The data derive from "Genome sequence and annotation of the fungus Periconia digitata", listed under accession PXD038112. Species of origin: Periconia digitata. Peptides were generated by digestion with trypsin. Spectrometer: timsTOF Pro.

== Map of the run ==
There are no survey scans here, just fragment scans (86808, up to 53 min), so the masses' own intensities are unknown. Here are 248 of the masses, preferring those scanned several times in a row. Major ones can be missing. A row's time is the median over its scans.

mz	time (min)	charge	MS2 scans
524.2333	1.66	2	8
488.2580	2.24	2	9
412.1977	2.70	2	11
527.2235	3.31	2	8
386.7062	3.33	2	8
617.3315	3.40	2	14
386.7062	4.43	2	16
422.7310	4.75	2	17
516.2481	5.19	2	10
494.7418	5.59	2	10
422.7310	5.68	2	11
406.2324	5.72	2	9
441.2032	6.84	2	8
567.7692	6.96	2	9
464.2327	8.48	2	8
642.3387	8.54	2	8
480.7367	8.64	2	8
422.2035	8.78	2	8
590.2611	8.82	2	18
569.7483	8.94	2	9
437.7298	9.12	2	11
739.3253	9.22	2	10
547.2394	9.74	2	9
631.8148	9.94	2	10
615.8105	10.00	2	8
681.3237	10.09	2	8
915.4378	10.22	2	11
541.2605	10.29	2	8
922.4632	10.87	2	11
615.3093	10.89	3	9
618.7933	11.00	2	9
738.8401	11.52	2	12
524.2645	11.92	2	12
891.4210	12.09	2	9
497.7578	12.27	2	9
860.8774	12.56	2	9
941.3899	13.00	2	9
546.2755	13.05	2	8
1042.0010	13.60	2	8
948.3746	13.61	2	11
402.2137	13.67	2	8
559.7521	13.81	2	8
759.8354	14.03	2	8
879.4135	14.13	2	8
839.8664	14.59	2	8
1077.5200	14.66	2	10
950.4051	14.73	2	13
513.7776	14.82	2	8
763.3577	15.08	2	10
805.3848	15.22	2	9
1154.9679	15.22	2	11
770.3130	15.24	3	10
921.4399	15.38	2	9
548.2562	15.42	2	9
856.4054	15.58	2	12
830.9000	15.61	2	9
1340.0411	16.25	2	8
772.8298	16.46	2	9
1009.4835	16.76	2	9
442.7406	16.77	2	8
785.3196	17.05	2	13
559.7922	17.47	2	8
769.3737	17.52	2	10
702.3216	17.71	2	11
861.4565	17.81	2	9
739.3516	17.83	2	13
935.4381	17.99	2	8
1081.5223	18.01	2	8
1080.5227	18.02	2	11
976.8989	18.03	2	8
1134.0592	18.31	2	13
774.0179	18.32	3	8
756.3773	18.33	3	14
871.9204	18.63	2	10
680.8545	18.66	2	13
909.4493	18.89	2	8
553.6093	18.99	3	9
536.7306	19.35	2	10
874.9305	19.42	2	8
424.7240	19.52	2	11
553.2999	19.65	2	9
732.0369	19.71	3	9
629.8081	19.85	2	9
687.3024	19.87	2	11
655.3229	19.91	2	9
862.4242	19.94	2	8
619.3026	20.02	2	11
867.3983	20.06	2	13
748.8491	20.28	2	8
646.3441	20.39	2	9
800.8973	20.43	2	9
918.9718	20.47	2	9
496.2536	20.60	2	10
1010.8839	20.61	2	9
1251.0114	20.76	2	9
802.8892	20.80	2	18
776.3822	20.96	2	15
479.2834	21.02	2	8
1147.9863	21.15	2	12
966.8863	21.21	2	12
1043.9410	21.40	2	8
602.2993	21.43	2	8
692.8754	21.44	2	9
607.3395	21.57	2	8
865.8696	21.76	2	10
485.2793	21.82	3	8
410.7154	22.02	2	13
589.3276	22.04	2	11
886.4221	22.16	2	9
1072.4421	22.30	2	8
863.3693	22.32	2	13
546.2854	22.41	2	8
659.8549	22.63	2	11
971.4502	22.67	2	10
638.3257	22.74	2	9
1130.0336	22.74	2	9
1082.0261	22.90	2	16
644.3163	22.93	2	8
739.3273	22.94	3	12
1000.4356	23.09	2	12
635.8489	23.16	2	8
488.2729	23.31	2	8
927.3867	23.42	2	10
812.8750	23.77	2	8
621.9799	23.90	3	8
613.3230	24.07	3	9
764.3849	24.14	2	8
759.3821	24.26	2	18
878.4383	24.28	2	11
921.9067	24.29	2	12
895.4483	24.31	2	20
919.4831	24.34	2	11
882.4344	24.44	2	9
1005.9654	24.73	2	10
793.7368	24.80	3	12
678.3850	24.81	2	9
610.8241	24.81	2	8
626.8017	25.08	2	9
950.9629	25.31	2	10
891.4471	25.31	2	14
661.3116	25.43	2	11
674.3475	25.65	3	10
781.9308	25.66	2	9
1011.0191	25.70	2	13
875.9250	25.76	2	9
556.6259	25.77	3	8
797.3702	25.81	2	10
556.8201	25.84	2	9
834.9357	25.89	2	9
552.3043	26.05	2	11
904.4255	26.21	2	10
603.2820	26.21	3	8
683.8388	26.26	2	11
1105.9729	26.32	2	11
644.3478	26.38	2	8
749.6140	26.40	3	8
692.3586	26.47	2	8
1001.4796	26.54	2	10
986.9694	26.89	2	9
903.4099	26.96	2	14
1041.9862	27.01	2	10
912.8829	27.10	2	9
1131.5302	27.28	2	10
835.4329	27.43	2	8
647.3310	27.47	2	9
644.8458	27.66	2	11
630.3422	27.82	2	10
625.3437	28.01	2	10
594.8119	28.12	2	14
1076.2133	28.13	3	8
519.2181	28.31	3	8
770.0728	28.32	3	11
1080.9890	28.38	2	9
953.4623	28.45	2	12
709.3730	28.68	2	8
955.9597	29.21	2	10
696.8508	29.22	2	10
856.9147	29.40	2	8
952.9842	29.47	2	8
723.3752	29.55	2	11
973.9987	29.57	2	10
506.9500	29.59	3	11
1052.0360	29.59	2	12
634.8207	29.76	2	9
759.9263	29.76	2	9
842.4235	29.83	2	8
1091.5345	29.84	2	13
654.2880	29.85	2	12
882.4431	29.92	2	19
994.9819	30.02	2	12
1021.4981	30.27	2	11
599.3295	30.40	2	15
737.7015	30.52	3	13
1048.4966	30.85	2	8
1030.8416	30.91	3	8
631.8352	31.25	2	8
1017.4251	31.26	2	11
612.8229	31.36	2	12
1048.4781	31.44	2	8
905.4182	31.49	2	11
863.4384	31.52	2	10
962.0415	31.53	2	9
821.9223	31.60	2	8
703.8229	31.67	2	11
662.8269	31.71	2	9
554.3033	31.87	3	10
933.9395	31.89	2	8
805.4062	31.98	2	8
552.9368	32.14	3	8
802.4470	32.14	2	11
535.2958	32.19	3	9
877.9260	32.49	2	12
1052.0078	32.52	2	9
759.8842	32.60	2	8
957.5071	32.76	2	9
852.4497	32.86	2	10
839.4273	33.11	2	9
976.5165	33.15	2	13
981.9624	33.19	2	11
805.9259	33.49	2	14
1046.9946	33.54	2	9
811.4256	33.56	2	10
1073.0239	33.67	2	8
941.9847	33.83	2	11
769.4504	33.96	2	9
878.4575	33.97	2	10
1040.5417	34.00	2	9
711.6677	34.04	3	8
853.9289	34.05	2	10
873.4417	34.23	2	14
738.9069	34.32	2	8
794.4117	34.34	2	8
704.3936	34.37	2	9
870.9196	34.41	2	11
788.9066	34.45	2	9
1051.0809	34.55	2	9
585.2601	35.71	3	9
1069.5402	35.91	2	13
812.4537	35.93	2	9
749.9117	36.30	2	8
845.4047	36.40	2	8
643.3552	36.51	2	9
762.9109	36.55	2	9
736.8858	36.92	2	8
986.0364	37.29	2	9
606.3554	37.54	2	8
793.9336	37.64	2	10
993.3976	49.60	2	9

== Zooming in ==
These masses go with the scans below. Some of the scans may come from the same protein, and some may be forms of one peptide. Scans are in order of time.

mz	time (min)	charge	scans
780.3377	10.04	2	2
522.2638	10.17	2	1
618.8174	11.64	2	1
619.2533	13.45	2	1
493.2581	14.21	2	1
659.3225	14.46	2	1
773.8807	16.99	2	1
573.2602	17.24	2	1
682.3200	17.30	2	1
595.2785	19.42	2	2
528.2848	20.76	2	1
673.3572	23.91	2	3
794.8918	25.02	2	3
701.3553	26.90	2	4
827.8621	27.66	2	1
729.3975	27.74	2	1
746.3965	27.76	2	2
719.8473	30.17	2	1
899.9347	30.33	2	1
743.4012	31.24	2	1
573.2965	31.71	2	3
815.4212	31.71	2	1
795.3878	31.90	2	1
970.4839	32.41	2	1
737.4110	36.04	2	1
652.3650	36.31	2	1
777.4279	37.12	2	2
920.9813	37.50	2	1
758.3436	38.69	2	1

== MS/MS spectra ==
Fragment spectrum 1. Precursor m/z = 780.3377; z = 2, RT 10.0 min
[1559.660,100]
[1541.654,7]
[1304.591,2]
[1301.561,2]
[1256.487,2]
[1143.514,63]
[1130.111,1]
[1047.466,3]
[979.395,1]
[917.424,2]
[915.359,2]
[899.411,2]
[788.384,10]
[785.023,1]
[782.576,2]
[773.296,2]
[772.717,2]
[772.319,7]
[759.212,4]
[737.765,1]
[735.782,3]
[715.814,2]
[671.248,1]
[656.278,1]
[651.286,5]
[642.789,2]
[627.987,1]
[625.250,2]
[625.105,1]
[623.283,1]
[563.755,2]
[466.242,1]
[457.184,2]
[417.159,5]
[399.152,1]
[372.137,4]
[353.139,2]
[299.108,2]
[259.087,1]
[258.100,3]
Proposed sequence: EEGTPEEPEQEGTK (0.90)
From: Uncharacterized protein (PDIGIT_LOCUS9012, A0A9W4UIG3)
Annotated peaks:
259.087: b2
399.152: b4-H2O
417.159: b4
563.755: y10-NH3²⁺
625.250: b6-H2O
642.789: y12-NH3²⁺
651.286: y12²⁺
715.814: y13²⁺
788.384: y7
899.411: y8-H2O
917.424: y8
1143.514: y10
1301.561: y12
1559.660: parent

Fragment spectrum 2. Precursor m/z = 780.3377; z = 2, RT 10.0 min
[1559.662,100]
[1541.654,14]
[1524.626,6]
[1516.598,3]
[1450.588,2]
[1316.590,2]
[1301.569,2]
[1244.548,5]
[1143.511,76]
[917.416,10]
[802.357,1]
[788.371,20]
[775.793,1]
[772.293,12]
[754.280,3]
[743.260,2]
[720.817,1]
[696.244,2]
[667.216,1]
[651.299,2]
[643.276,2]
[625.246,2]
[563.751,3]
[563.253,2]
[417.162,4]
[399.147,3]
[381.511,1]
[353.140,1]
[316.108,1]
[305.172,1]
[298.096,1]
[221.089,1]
The same precursor as scan 1 and at about the same time. Recurring here: that scan's b4, y7, y8, y10, y12 and y12²⁺.
Proposed sequence: EEGTPEEPEQEGTK (0.90)
From: Uncharacterized protein (PDIGIT_LOCUS9012, A0A9W4UIG3)
Annotated peaks:
298.096: b3-H2O
316.108: b3
399.147: b4-H2O
417.162: b4
563.253: y10-H2O²⁺
563.751: y10-NH3²⁺
625.246: b6-H2O
651.299: y12²⁺
754.280: b7-H2O
772.293: b7
788.371: y7
917.416: y8
1143.511: y10
1244.548: y11
1301.569: y12
1559.662: parent

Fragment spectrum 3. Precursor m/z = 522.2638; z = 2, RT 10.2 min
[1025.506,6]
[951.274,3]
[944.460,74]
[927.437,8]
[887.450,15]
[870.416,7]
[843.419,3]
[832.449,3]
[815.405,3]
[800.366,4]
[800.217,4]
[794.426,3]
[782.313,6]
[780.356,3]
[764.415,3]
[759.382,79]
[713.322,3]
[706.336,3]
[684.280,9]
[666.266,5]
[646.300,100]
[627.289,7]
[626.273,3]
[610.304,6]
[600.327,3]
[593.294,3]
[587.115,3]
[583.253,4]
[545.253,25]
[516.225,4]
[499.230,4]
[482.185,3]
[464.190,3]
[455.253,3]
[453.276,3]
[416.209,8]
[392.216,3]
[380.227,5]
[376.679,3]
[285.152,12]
Proposed sequence: VGQITEGDPK (0.99)
From: DUF6987 domain-containing protein (PDIGIT_LOCUS2175, A0A9W4U4K5)
Annotated peaks:
285.152: b3
380.227: b4-H2O
416.209: y4
545.253: y5
610.304: b6-H2O
646.300: y6
759.382: y7
800.366: b8
870.416: y8-NH3
887.450: y8
927.437: y9-NH3
944.460: y9

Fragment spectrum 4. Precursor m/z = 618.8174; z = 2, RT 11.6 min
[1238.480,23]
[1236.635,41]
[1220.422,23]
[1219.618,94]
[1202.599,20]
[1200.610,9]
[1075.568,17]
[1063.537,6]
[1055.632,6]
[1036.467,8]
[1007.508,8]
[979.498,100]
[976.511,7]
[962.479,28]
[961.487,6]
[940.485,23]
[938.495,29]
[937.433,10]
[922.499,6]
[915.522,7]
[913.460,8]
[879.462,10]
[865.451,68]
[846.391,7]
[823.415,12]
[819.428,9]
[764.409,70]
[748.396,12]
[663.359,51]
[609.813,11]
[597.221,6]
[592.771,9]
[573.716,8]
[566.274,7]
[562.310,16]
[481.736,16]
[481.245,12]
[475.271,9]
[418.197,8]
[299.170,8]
Proposed sequence: SGINTTTSTLNK (0.99)
From: Uncharacterized protein (PDIGIT_LOCUS9012, A0A9W4UIG3)
Annotated peaks:
481.245: y9-H2O²⁺
481.736: y9-NH3²⁺
562.310: y5
609.813: parent-H2O²⁺
663.359: y6
764.409: y7
846.391: b9-NH3
865.451: y8
961.487: y9-H2O
962.479: y9-NH3
979.498: y9
1075.568: y10-NH3
1236.635: parent

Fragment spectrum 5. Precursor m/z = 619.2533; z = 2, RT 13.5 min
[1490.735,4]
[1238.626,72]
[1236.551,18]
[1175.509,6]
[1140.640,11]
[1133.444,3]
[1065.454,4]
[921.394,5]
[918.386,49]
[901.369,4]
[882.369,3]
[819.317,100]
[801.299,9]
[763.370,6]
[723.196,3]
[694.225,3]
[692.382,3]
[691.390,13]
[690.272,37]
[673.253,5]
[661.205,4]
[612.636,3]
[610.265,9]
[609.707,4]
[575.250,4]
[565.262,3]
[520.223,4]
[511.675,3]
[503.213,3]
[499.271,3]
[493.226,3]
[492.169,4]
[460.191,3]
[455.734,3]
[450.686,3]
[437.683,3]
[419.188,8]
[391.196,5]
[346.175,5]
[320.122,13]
Proposed sequence: DGFVEDNDGNR (0.99)
From: DUF6987 domain-containing protein (PDIGIT_LOCUS2175, A0A9W4U4K5)
Annotated peaks:
320.122: b3
391.196: a4
419.188: b4
450.686: y8-H2O²⁺
575.250: y5
673.253: y6-NH3
690.272: y6
819.317: y7
918.386: y8
1065.454: y9

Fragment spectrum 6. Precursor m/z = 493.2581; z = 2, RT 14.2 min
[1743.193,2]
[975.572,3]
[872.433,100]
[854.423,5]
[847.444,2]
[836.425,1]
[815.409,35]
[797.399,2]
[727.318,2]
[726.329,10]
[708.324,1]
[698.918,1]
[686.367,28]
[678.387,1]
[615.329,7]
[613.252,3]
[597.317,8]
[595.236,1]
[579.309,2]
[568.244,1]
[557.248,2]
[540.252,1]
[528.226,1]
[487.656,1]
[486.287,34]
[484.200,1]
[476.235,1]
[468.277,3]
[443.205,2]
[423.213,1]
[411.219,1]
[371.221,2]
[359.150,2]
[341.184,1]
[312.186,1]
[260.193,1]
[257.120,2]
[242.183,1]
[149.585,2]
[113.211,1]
Proposed sequence: LGEAEPEIK (0.99)
From: DUF6987 domain-containing protein (PDIGIT_LOCUS2175, A0A9W4U4K5)
Annotated peaks:
242.183: y2-H2O
260.193: y2
371.221: y3-H2O
468.277: y4-H2O
486.287: y4
597.317: y5-H2O
615.329: y5
686.367: y6
708.324: b7-H2O
726.329: b7
797.399: y7-H2O
815.409: y7
854.423: y8-H2O
872.433: y8

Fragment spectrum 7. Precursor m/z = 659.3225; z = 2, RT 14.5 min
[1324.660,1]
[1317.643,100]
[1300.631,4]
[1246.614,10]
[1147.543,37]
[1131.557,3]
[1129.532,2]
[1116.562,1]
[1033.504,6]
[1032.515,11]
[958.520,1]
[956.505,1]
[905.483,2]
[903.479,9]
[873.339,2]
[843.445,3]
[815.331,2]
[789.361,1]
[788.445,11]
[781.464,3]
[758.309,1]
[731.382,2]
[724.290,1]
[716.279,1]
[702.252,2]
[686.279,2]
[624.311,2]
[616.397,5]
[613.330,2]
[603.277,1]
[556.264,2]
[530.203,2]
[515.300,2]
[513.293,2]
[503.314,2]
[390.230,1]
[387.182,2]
Proposed sequence: AVDEDGDILDKK (0.99)
From: DUF6987 domain-containing protein (PDIGIT_LOCUS2175, A0A9W4U4K5)
Annotated peaks:
390.230: y3
503.314: y4
530.203: b5
616.397: y5
702.252: b7
788.445: y7
815.331: b8
903.479: y8
1032.515: y9
1129.532: y10-H2O
1147.543: y10
1246.614: y11
1317.643: parent

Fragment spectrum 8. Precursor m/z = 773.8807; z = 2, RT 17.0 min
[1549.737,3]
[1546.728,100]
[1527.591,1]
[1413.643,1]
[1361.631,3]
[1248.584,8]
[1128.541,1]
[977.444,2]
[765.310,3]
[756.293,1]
Proposed sequence: no confident match

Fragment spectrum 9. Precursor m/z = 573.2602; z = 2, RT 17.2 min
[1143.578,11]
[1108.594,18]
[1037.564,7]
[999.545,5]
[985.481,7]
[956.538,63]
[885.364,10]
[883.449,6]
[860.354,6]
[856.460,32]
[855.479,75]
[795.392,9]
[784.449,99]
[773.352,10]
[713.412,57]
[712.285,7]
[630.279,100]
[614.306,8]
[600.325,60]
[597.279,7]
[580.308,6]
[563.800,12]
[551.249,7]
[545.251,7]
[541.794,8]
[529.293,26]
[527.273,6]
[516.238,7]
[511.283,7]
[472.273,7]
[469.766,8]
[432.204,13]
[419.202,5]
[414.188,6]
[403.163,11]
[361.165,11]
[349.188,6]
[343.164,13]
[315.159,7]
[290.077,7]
Proposed sequence: C(cam)ELIPDNER (0.98)
From: DUF6987 domain-containing protein (PDIGIT_LOCUS2175, A0A9W4U4K5)
Annotated peaks:
290.077: b2
403.163: b3
516.238: b4
630.279: y5
856.460: y7
985.481: y8

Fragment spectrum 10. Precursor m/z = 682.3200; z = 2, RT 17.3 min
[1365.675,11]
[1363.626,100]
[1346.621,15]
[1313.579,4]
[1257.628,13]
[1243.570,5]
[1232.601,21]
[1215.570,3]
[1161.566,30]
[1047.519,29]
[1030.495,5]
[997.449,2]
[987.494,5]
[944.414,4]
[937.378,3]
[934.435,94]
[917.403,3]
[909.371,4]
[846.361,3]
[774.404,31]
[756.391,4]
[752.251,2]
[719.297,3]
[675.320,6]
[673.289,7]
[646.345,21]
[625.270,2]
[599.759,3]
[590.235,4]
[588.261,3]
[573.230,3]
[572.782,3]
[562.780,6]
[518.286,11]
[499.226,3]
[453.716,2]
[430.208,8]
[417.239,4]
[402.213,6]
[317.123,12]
Proposed sequence: MANIC(cam)QQTLER (0.99)
From: DUF6987 domain-containing protein (PDIGIT_LOCUS2175, A0A9W4U4K5)
Annotated peaks:
317.123: b3
402.213: a4
417.239: y3
430.208: b4
518.286: y4
572.782: y9-NH3²⁺
590.235: b5
646.345: y5
756.391: y6-H2O
774.404: y6
846.361: b7
917.403: y7-NH3
934.435: y7
1030.495: y8-NH3
1047.519: y8
1161.566: y9
1215.570: y10-NH3
1232.601: y10
1363.626: parent

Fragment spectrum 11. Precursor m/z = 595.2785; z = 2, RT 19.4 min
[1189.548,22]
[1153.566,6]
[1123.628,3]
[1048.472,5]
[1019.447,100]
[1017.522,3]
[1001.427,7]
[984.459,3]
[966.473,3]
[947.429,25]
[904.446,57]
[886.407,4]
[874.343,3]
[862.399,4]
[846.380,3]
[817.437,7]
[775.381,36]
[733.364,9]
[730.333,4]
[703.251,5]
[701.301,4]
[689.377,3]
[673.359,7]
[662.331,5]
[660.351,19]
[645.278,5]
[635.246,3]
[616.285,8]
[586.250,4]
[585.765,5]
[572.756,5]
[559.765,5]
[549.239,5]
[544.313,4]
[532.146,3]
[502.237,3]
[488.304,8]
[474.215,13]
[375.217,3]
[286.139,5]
Relative to scan 7, the neutral mass is about 128.09 Da lighter. Moved by the same mass: scan 7's y4 to 375.217 (y3 here), y5 to 488.304 (y4 here), y7 to 660.351 (y6 here), y8 to 775.381 (y7 here), y10 to 1019.447 (y9 here).
Proposed sequence: AVDEDGDILDK (0.99)
From: DUF6987 domain-containing protein (PDIGIT_LOCUS2175, A0A9W4U4K5)
Annotated peaks:
286.139: b3
375.217: y3
488.304: y4
559.765: y10²⁺
660.351: y6
775.381: y7
886.407: y8-H2O
1001.427: y9-H2O
1019.447: y9
1189.548: parent

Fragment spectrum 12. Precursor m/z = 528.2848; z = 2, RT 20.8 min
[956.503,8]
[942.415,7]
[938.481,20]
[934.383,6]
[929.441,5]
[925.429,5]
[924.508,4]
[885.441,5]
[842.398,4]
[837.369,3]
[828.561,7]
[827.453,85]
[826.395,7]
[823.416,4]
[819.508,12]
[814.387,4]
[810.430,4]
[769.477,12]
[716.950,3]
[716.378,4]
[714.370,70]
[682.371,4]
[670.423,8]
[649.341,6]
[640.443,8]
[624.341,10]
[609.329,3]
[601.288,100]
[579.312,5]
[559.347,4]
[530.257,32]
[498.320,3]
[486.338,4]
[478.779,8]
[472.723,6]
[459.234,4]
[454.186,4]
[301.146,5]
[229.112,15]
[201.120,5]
Proposed sequence: VELIAPEER (0.99)
From: DUF6987 domain-containing protein (PDIGIT_LOCUS2175, A0A9W4U4K5)
Annotated peaks:
201.120: a2
229.112: b2
301.146: y5²⁺
530.257: y4
601.288: y5
714.370: y6
810.430: y7-NH3
827.453: y7
938.481: y8-H2O
956.503: y8

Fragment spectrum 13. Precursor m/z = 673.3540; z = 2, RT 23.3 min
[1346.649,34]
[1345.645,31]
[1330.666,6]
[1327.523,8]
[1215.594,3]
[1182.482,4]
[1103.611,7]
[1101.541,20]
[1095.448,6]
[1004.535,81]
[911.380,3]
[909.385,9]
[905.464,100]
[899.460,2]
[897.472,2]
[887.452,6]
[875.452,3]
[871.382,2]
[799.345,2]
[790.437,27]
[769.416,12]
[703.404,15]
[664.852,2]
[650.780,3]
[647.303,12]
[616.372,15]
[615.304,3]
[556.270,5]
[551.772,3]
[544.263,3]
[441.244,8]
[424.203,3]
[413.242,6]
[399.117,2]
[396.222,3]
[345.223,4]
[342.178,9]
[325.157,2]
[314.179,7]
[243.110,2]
Proposed sequence: AGNVVDSSGTILGR (0.99)
From: DUF6987 domain-containing protein (PDIGIT_LOCUS2175, A0A9W4U4K5)
Annotated peaks:
243.110: b3
314.179: a4
342.178: b4
345.223: y3
441.244: b5
556.270: b6
616.372: y6
703.404: y7
790.437: y8
871.382: b10-NH3
887.452: y9-H2O
905.464: y9
1004.535: y10
1103.611: y11

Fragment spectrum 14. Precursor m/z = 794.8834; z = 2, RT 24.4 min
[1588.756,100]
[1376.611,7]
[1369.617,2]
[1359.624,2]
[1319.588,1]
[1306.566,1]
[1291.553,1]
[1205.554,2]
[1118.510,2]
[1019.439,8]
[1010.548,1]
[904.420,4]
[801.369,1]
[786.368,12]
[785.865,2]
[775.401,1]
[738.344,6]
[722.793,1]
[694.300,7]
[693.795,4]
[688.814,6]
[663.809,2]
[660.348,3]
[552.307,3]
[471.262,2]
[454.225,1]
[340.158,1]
Proposed sequence: LVGNSVDEDGDIIDK (0.99)
From: DUF6987 domain-containing protein (PDIGIT_LOCUS2175, A0A9W4U4K5)
Annotated peaks:
454.225: b5-NH3
471.262: b5
552.307: b6-H2O
660.348: y6
688.814: y13²⁺
738.344: y14²⁺
785.865: parent-H2O²⁺
786.368: parent-NH3²⁺
904.420: y8
1019.439: y9
1118.510: y10
1205.554: y11
1319.588: y12
1376.611: y13
1588.756: parent

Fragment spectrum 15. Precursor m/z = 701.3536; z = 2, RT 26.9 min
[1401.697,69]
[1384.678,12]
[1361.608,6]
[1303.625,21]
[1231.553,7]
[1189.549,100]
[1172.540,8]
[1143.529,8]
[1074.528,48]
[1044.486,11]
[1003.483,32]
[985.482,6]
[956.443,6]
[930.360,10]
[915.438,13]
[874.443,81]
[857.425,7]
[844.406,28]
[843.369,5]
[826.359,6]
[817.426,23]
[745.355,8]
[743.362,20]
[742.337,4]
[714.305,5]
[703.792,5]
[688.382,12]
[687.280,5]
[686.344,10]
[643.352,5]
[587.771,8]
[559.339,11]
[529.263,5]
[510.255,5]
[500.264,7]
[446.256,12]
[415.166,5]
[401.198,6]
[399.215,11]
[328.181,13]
Proposed sequence: VLDAEGEEIGELK (0.99)
From: DUF6987 domain-containing protein (PDIGIT_LOCUS2175, A0A9W4U4K5)
Annotated peaks:
328.181: b3
399.215: b4
446.256: y4
510.255: b5-H2O
559.339: y5
688.382: y6
817.426: y7
843.369: b8
857.425: y8-NH3
874.443: y8
956.443: b9
985.482: y9-H2O
1003.483: y9
1074.528: y10
1189.549: y11
1401.697: parent

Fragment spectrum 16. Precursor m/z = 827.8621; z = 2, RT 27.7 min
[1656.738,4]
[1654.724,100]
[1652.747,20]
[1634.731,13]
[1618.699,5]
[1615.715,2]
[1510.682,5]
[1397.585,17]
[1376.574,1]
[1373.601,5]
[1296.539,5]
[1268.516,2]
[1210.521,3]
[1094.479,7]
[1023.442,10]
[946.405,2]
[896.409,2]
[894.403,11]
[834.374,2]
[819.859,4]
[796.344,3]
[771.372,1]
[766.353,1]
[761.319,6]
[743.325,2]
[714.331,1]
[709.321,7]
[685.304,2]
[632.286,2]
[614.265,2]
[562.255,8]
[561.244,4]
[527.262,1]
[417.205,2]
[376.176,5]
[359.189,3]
Proposed sequence: SGITSDAEGQFWDNK (0.99)
From: DUF6987 domain-containing protein (PDIGIT_LOCUS2175, A0A9W4U4K5)
Annotated peaks:
359.189: b4
376.176: y3
561.244: b6
562.255: y4
614.265: b7-H2O
632.286: b7
709.321: y5
743.325: b8-H2O
761.319: b8
894.403: y7
946.405: b10
1023.442: y8
1094.479: y9
1296.539: y11
1376.574: b13-H2O
1397.585: y12
1510.682: y13
1654.724: parent

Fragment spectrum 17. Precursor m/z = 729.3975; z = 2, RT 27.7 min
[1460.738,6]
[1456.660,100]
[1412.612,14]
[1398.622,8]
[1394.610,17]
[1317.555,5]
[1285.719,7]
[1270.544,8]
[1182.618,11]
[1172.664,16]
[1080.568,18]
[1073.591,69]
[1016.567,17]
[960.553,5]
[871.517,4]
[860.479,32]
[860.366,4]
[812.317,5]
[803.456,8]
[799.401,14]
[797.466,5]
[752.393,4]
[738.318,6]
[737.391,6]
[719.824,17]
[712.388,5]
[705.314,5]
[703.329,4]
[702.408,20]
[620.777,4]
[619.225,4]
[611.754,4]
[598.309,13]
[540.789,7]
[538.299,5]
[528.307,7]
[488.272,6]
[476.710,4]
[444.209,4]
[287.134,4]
Proposed sequence: GDLVGGVGTTLGGVQK (0.90)
From: Uncharacterized protein (PDIGIT_LOCUS9012, A0A9W4UIG3)
Annotated peaks:
488.272: y5
598.309: b7
702.408: y7
803.456: y8
860.479: y9
1016.567: y11
1073.591: y12
1172.664: y13
1285.719: y14

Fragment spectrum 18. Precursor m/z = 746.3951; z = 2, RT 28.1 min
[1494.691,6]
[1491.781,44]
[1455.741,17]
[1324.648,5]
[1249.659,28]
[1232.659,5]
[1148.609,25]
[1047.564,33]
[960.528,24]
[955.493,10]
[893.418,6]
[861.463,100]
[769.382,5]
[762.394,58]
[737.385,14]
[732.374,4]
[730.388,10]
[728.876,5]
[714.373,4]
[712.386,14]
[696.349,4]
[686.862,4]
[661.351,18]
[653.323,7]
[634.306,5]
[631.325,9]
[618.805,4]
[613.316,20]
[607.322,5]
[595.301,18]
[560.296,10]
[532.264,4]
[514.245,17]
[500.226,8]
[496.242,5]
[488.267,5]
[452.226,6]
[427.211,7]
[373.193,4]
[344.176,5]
Proposed sequence: EITTSVVTTIDNAK (0.99)
From: DUF6987 domain-containing protein (PDIGIT_LOCUS2175, A0A9W4U4K5)
Annotated peaks:
344.176: b3
373.193: y7-NH3²⁺
427.211: b4-H2O
514.245: b5-H2O
532.264: b5
560.296: y5
613.316: b6-H2O
631.325: b6
661.351: y6
712.386: b7-H2O
730.388: b7
737.385: parent-H2O²⁺
762.394: y7
861.463: y8
960.528: y9
1047.564: y10
1148.609: y11
1249.659: y12
1491.781: parent

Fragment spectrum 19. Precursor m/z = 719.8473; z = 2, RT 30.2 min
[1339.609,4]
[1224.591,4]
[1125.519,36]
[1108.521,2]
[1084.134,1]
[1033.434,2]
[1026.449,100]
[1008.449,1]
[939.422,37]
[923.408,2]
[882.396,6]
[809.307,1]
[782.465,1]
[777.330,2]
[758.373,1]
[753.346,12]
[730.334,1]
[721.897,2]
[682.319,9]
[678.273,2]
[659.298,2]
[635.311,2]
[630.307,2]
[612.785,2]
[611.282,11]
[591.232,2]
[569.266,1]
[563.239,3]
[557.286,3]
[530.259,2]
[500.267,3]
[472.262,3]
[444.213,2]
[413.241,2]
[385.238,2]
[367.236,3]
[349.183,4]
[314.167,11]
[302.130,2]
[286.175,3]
Proposed sequence: VDVVSGEAAFDAMK (0.99)
From: DUF6987 domain-containing protein (PDIGIT_LOCUS2175, A0A9W4U4K5)
Annotated peaks:
286.175: a3
314.167: b3
349.183: y3
413.241: b4
500.267: b5
557.286: b6
611.282: y5
682.319: y6
753.346: y7
882.396: y8
939.422: y9
1008.449: y10-H2O
1026.449: y10
1125.519: y11
1224.591: y12
1339.609: y13

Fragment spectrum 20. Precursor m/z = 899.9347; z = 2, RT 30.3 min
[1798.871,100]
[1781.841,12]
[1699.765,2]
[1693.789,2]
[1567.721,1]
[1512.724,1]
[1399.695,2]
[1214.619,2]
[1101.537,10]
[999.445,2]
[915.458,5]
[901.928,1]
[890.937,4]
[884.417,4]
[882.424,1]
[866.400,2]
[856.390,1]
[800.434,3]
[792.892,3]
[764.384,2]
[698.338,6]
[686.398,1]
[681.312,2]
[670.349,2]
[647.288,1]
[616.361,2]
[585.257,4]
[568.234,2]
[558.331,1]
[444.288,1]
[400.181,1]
Proposed sequence: VDGQGQIWDNAGNVIGR (0.99)
From: DUF6987 domain-containing protein (PDIGIT_LOCUS2175, A0A9W4U4K5)
Annotated peaks:
400.181: b4
444.288: y4
558.331: y5
568.234: b6-NH3
585.257: b6
670.349: a7
681.312: b7-NH3
686.398: y7
698.338: b7
764.384: y14²⁺
792.892: y15²⁺
800.434: y8
866.400: b8-H2O
884.417: b8
890.937: parent-H2O²⁺
915.458: y9
999.445: b9
1101.537: y10
1214.619: y11
1399.695: y13
1567.721: b15
1798.871: parent

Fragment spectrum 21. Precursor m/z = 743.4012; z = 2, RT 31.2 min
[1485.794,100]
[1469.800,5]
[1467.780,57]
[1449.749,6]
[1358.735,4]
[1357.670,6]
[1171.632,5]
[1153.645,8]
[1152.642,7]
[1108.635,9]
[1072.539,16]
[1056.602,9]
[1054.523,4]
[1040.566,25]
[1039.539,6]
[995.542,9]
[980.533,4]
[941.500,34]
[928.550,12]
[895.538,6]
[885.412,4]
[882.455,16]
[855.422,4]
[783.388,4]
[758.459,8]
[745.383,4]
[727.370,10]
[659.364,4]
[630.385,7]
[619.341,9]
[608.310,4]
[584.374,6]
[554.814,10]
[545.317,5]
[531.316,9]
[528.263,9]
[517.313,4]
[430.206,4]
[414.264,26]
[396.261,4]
Proposed sequence: QGFLVNQDGIPIGK (0.90)
From: DUF6987 domain-containing protein (PDIGIT_LOCUS2175, A0A9W4U4K5)
Annotated peaks:
396.261: y4-H2O
414.264: y4
517.313: a5
545.317: b5
584.374: y6
659.364: b6
885.412: b8-NH3
941.500: y9
1040.566: y10
1054.523: b10-H2O
1072.539: b10
1153.645: y11
1485.794: parent

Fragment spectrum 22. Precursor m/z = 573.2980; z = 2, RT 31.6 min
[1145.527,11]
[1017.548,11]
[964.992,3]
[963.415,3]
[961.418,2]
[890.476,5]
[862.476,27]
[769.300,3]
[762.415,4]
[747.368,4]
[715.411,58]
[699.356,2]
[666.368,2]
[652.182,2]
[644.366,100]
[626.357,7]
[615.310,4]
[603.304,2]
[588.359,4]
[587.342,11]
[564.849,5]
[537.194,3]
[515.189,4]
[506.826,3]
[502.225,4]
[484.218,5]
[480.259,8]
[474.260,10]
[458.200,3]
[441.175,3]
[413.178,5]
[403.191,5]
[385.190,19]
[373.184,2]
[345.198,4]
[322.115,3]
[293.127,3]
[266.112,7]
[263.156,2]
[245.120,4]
Proposed sequence: EGPFAGLEGLR (0.99)
From: DUF6987 domain-containing protein (PDIGIT_LOCUS2175, A0A9W4U4K5)
Annotated peaks:
266.112: b3-H2O
373.184: int. GPFA
413.178: b4-H2O
474.260: y4
480.259: y9²⁺
484.218: b5-H2O
502.225: b5
587.342: y5
615.310: int. PFAGLE
626.357: y6-H2O
644.366: y6
715.411: y7
862.476: y8

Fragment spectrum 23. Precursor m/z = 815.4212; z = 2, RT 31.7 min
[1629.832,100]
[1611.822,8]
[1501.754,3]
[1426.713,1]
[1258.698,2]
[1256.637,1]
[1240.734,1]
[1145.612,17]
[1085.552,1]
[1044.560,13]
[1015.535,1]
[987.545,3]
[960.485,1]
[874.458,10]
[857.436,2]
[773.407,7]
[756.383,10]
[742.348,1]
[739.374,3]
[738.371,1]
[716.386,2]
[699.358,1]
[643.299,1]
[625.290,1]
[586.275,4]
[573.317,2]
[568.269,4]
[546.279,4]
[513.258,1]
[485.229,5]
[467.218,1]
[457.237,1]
Proposed sequence: GAGDALTGITGGLGEGVGK (0.99)
From: Uncharacterized protein (PDIGIT_LOCUS9012, A0A9W4UIG3)
Annotated peaks:
457.237: a6
467.218: b6-H2O
485.229: b6
546.279: y6
568.269: b7-H2O
573.317: y13²⁺
586.275: b7
625.290: b8-H2O
643.299: b8
699.358: y8-NH3
716.386: y8
738.371: b9-H2O
756.383: b9
773.407: y9
857.436: b10
874.458: y10
987.545: y11
1044.560: y12
1145.612: y13
1258.698: y14
1426.713: b17
1501.754: y17
1629.832: parent

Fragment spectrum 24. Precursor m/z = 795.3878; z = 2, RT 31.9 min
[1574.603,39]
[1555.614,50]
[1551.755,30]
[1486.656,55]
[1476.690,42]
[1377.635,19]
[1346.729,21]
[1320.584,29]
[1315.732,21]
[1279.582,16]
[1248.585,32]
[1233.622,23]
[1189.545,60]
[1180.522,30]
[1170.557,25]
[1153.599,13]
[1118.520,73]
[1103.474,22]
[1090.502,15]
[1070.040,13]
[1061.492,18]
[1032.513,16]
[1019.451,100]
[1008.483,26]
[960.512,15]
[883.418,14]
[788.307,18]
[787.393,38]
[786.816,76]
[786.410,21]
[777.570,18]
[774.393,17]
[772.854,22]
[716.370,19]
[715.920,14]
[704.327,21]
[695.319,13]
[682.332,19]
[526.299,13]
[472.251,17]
Proposed sequence: LVGMAVDEDGDILDK (0.90)
From: DUF6987 domain-containing protein (PDIGIT_LOCUS2175, A0A9W4U4K5)
Annotated peaks:
472.251: b5
1019.451: y9
1118.520: y10
1189.545: y11
1320.584: y12
1377.635: y13
1476.690: y14

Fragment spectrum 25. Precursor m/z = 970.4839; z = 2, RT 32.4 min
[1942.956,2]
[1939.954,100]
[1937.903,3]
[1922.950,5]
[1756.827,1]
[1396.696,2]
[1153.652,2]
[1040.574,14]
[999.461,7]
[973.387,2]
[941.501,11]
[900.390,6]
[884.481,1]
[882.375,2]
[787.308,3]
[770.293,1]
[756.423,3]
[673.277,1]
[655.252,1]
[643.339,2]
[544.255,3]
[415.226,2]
Proposed sequence: IADEDENIVGQIVEGNPK (0.99)
From: DUF6987 domain-containing protein (PDIGIT_LOCUS2175, A0A9W4U4K5)
Annotated peaks:
415.226: y4
643.339: y6
655.252: b6-H2O
756.423: y7
787.308: b7
882.375: b8-H2O
884.481: y8
900.390: b8
941.501: y9
999.461: b9
1040.574: y10
1153.652: y11
1396.696: b13
1939.954: parent

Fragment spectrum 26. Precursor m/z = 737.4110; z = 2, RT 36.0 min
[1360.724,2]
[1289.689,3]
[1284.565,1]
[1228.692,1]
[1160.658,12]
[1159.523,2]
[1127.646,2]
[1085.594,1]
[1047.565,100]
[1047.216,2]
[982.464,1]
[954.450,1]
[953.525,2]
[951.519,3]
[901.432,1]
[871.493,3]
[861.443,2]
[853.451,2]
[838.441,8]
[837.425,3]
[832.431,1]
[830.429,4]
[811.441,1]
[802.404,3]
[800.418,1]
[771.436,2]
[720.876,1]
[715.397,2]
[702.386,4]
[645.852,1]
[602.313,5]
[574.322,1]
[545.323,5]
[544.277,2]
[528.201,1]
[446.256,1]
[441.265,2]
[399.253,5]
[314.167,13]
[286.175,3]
Proposed sequence: LAEIPIYEVVEAK (0.99)
From: FAD-binding domain-containing protein (PDIGIT_LOCUS3033, A0A9W4U626)
Annotated peaks:
286.175: a3
314.167: b3
446.256: y4
545.323: y5
602.313: int. PIYEV
837.425: y7
1047.565: y9
1127.646: b10
1160.658: y10
1289.689: y11
1360.724: y12

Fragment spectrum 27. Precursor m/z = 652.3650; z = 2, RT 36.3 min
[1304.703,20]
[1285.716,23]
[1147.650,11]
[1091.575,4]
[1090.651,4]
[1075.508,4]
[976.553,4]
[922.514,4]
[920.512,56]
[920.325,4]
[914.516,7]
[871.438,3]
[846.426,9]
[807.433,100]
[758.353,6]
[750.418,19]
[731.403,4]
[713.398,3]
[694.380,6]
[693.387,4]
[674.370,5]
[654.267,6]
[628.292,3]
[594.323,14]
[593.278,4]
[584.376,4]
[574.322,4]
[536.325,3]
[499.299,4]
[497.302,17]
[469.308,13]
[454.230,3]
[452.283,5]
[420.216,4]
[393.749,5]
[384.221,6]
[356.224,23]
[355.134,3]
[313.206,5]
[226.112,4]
Proposed sequence: GVGGLLGGVFGGVSK (0.99)
From: Uncharacterized protein (PDIGIT_LOCUS9012, A0A9W4UIG3)
Annotated peaks:
356.224: a5
384.221: b5
469.308: a6
497.302: b6
536.325: b7-H2O
574.322: y13²⁺
594.323: y6
693.387: y7
750.418: y8
807.433: y9
914.516: b11
920.512: y10
1147.650: y13

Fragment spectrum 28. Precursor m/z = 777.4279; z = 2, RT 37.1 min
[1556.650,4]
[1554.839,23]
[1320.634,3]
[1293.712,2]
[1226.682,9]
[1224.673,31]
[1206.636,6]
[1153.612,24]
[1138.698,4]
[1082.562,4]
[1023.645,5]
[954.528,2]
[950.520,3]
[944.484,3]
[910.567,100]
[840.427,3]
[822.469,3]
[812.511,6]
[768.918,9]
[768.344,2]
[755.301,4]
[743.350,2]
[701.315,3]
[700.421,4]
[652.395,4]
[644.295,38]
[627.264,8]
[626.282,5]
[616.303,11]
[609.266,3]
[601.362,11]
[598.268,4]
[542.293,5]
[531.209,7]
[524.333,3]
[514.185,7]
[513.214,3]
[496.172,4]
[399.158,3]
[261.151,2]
Proposed sequence: SGGGASNIPIVGGLLGGK (0.60)
From: DUF6987 domain-containing protein (PDIGIT_LOCUS2175, A0A9W4U4K5), if the peptide is right
Annotated peaks:
261.151: y3
399.158: b6-H2O
514.185: b7-NH3
531.209: b7
601.362: y7
616.303: a8
626.282: b8-H2O
627.264: b8-NH3
644.295: b8
700.421: y8
768.918: parent-NH3²⁺
910.567: y10
1023.645: y11
1293.712: b15

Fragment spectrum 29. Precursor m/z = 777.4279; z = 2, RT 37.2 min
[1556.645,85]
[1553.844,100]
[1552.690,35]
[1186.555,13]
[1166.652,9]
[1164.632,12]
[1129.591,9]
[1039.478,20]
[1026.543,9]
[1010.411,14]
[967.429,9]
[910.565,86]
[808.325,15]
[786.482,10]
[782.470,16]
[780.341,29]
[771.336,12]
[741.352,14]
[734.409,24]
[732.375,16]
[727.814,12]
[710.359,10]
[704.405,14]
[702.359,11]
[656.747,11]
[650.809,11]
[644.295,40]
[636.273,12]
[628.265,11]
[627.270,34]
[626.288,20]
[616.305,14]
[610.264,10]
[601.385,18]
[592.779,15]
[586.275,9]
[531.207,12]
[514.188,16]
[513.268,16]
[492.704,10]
Proposed sequence: SGGGASNIPIVGGLLGGK (0.60)
From: DUF6987 domain-containing protein (PDIGIT_LOCUS2175, A0A9W4U4K5), if the peptide is right
Annotated peaks:
514.188: b7-NH3
531.207: b7
616.305: a8
626.288: b8-H2O
627.270: b8-NH3
644.295: b8
741.352: b9
910.565: y10

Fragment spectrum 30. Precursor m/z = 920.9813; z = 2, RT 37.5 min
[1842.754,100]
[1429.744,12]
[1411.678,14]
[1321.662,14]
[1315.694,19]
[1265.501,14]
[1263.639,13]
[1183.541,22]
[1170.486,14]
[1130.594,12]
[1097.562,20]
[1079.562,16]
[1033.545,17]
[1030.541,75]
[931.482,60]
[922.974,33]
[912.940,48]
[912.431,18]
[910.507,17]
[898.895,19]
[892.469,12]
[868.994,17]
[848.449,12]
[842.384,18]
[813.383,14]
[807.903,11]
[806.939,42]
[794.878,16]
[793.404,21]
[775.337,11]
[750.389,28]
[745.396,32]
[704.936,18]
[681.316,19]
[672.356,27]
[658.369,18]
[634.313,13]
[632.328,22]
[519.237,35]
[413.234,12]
Proposed sequence: LIDANGNIVGELIEGDAK (0.90)
From: DUF6987 domain-containing protein (PDIGIT_LOCUS2175, A0A9W4U4K5)
Annotated peaks:
413.234: b4
519.237: y5
632.328: y6
681.316: b7-NH3
745.396: y7
750.389: y15²⁺
807.903: y16²⁺
910.507: b9
931.482: y9
1030.541: y10

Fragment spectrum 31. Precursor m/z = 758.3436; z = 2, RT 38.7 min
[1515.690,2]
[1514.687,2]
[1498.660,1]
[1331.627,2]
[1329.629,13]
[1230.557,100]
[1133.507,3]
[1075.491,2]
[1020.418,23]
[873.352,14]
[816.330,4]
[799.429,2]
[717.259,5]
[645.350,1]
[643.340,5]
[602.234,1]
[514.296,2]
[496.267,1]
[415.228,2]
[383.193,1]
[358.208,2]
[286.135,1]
Proposed sequence: not identified

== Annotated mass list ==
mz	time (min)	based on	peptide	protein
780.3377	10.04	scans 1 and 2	EEGTPEEPEQEGTK	Uncharacterized protein (A0A9W4UIG3)
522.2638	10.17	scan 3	VGQITEGDPK	DUF6987 domain-containing protein (A0A9W4U4K5)
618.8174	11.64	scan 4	SGINTTTSTLNK	Uncharacterized protein (A0A9W4UIG3)
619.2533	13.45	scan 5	DGFVEDNDGNR	DUF6987 domain-containing protein (A0A9W4U4K5)
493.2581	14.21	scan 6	LGEAEPEIK	DUF6987 domain-containing protein (A0A9W4U4K5)
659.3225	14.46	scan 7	AVDEDGDILDKK	DUF6987 domain-containing protein (A0A9W4U4K5)
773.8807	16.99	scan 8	unlabelled	-
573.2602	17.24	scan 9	C(cam)ELIPDNER	DUF6987 domain-containing protein (A0A9W4U4K5)
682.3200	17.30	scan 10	MANIC(cam)QQTLER	DUF6987 domain-containing protein (A0A9W4U4K5)
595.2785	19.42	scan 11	AVDEDGDILDK	DUF6987 domain-containing protein (A0A9W4U4K5)
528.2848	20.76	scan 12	VELIAPEER	DUF6987 domain-containing protein (A0A9W4U4K5)
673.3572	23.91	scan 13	AGNVVDSSGTILGR	DUF6987 domain-containing protein (A0A9W4U4K5)
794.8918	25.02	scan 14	LVGNSVDEDGDIIDK	DUF6987 domain-containing protein (A0A9W4U4K5)
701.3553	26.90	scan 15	VLDAEGEEIGELK	DUF6987 domain-containing protein (A0A9W4U4K5)
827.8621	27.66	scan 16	SGITSDAEGQFWDNK	DUF6987 domain-containing protein (A0A9W4U4K5)
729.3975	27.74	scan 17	GDLVGGVGTTLGGVQK	Uncharacterized protein (A0A9W4UIG3)
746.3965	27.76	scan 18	EITTSVVTTIDNAK	DUF6987 domain-containing protein (A0A9W4U4K5)
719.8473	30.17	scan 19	VDVVSGEAAFDAMK	DUF6987 domain-containing protein (A0A9W4U4K5)
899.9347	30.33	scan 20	VDGQGQIWDNAGNVIGR	DUF6987 domain-containing protein (A0A9W4U4K5)
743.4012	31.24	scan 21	QGFLVNQDGIPIGK	DUF6987 domain-containing protein (A0A9W4U4K5)
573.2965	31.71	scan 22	EGPFAGLEGLR	DUF6987 domain-containing protein (A0A9W4U4K5)
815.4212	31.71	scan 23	GAGDALTGITGGLGEGVGK	Uncharacterized protein (A0A9W4UIG3)
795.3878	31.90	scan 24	LVGMAVDEDGDILDK	DUF6987 domain-containing protein (A0A9W4U4K5)
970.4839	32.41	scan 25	IADEDENIVGQIVEGNPK	DUF6987 domain-containing protein (A0A9W4U4K5)
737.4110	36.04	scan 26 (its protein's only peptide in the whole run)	LAEIPIYEVVEAK	FAD-binding domain-containing protein (A0A9W4U626) (rests on one peptide)
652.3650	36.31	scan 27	GVGGLLGGVFGGVSK	Uncharacterized protein (A0A9W4UIG3)
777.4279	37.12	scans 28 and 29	SGGGASNIPIVGGLLGGK (uncertain)	DUF6987 domain-containing protein (A0A9W4U4K5), if the peptide is right
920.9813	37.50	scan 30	LIDANGNIVGELIEGDAK	DUF6987 domain-containing protein (A0A9W4U4K5)
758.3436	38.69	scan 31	unlabelled	-

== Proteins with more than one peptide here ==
- Scans 1, 2, 4, 17, 23 and 27: 5 peptides of Uncharacterized protein (PDIGIT_LOCUS9012, A0A9W4UIG3). These scans cover residues 230-241, 383-401 and 405-449 of its 451 residues.
- Scans 3, 5, 6, 7, 9, 10, 11, 12, 13, 14, 15, 16, 18, 19, 20, 21, 22, 24, 25 and 30: 20 peptides of DUF6987 domain-containing protein (PDIGIT_LOCUS2175, A0A9W4U4K5). These scans cover residues 626-638, 667-680, 686-694, 821-838, 843-857, 915-926, 1007-1015, 1037-1054, 1056-1070, 1103-1116, 1147-1155, 1160-1170, 1174-1194, 1196-1210, 1242-1255, 1269-1285, 1453-1463 and 1548-1561 of its 1668 residues. Scans 28 and 29 may belong here too.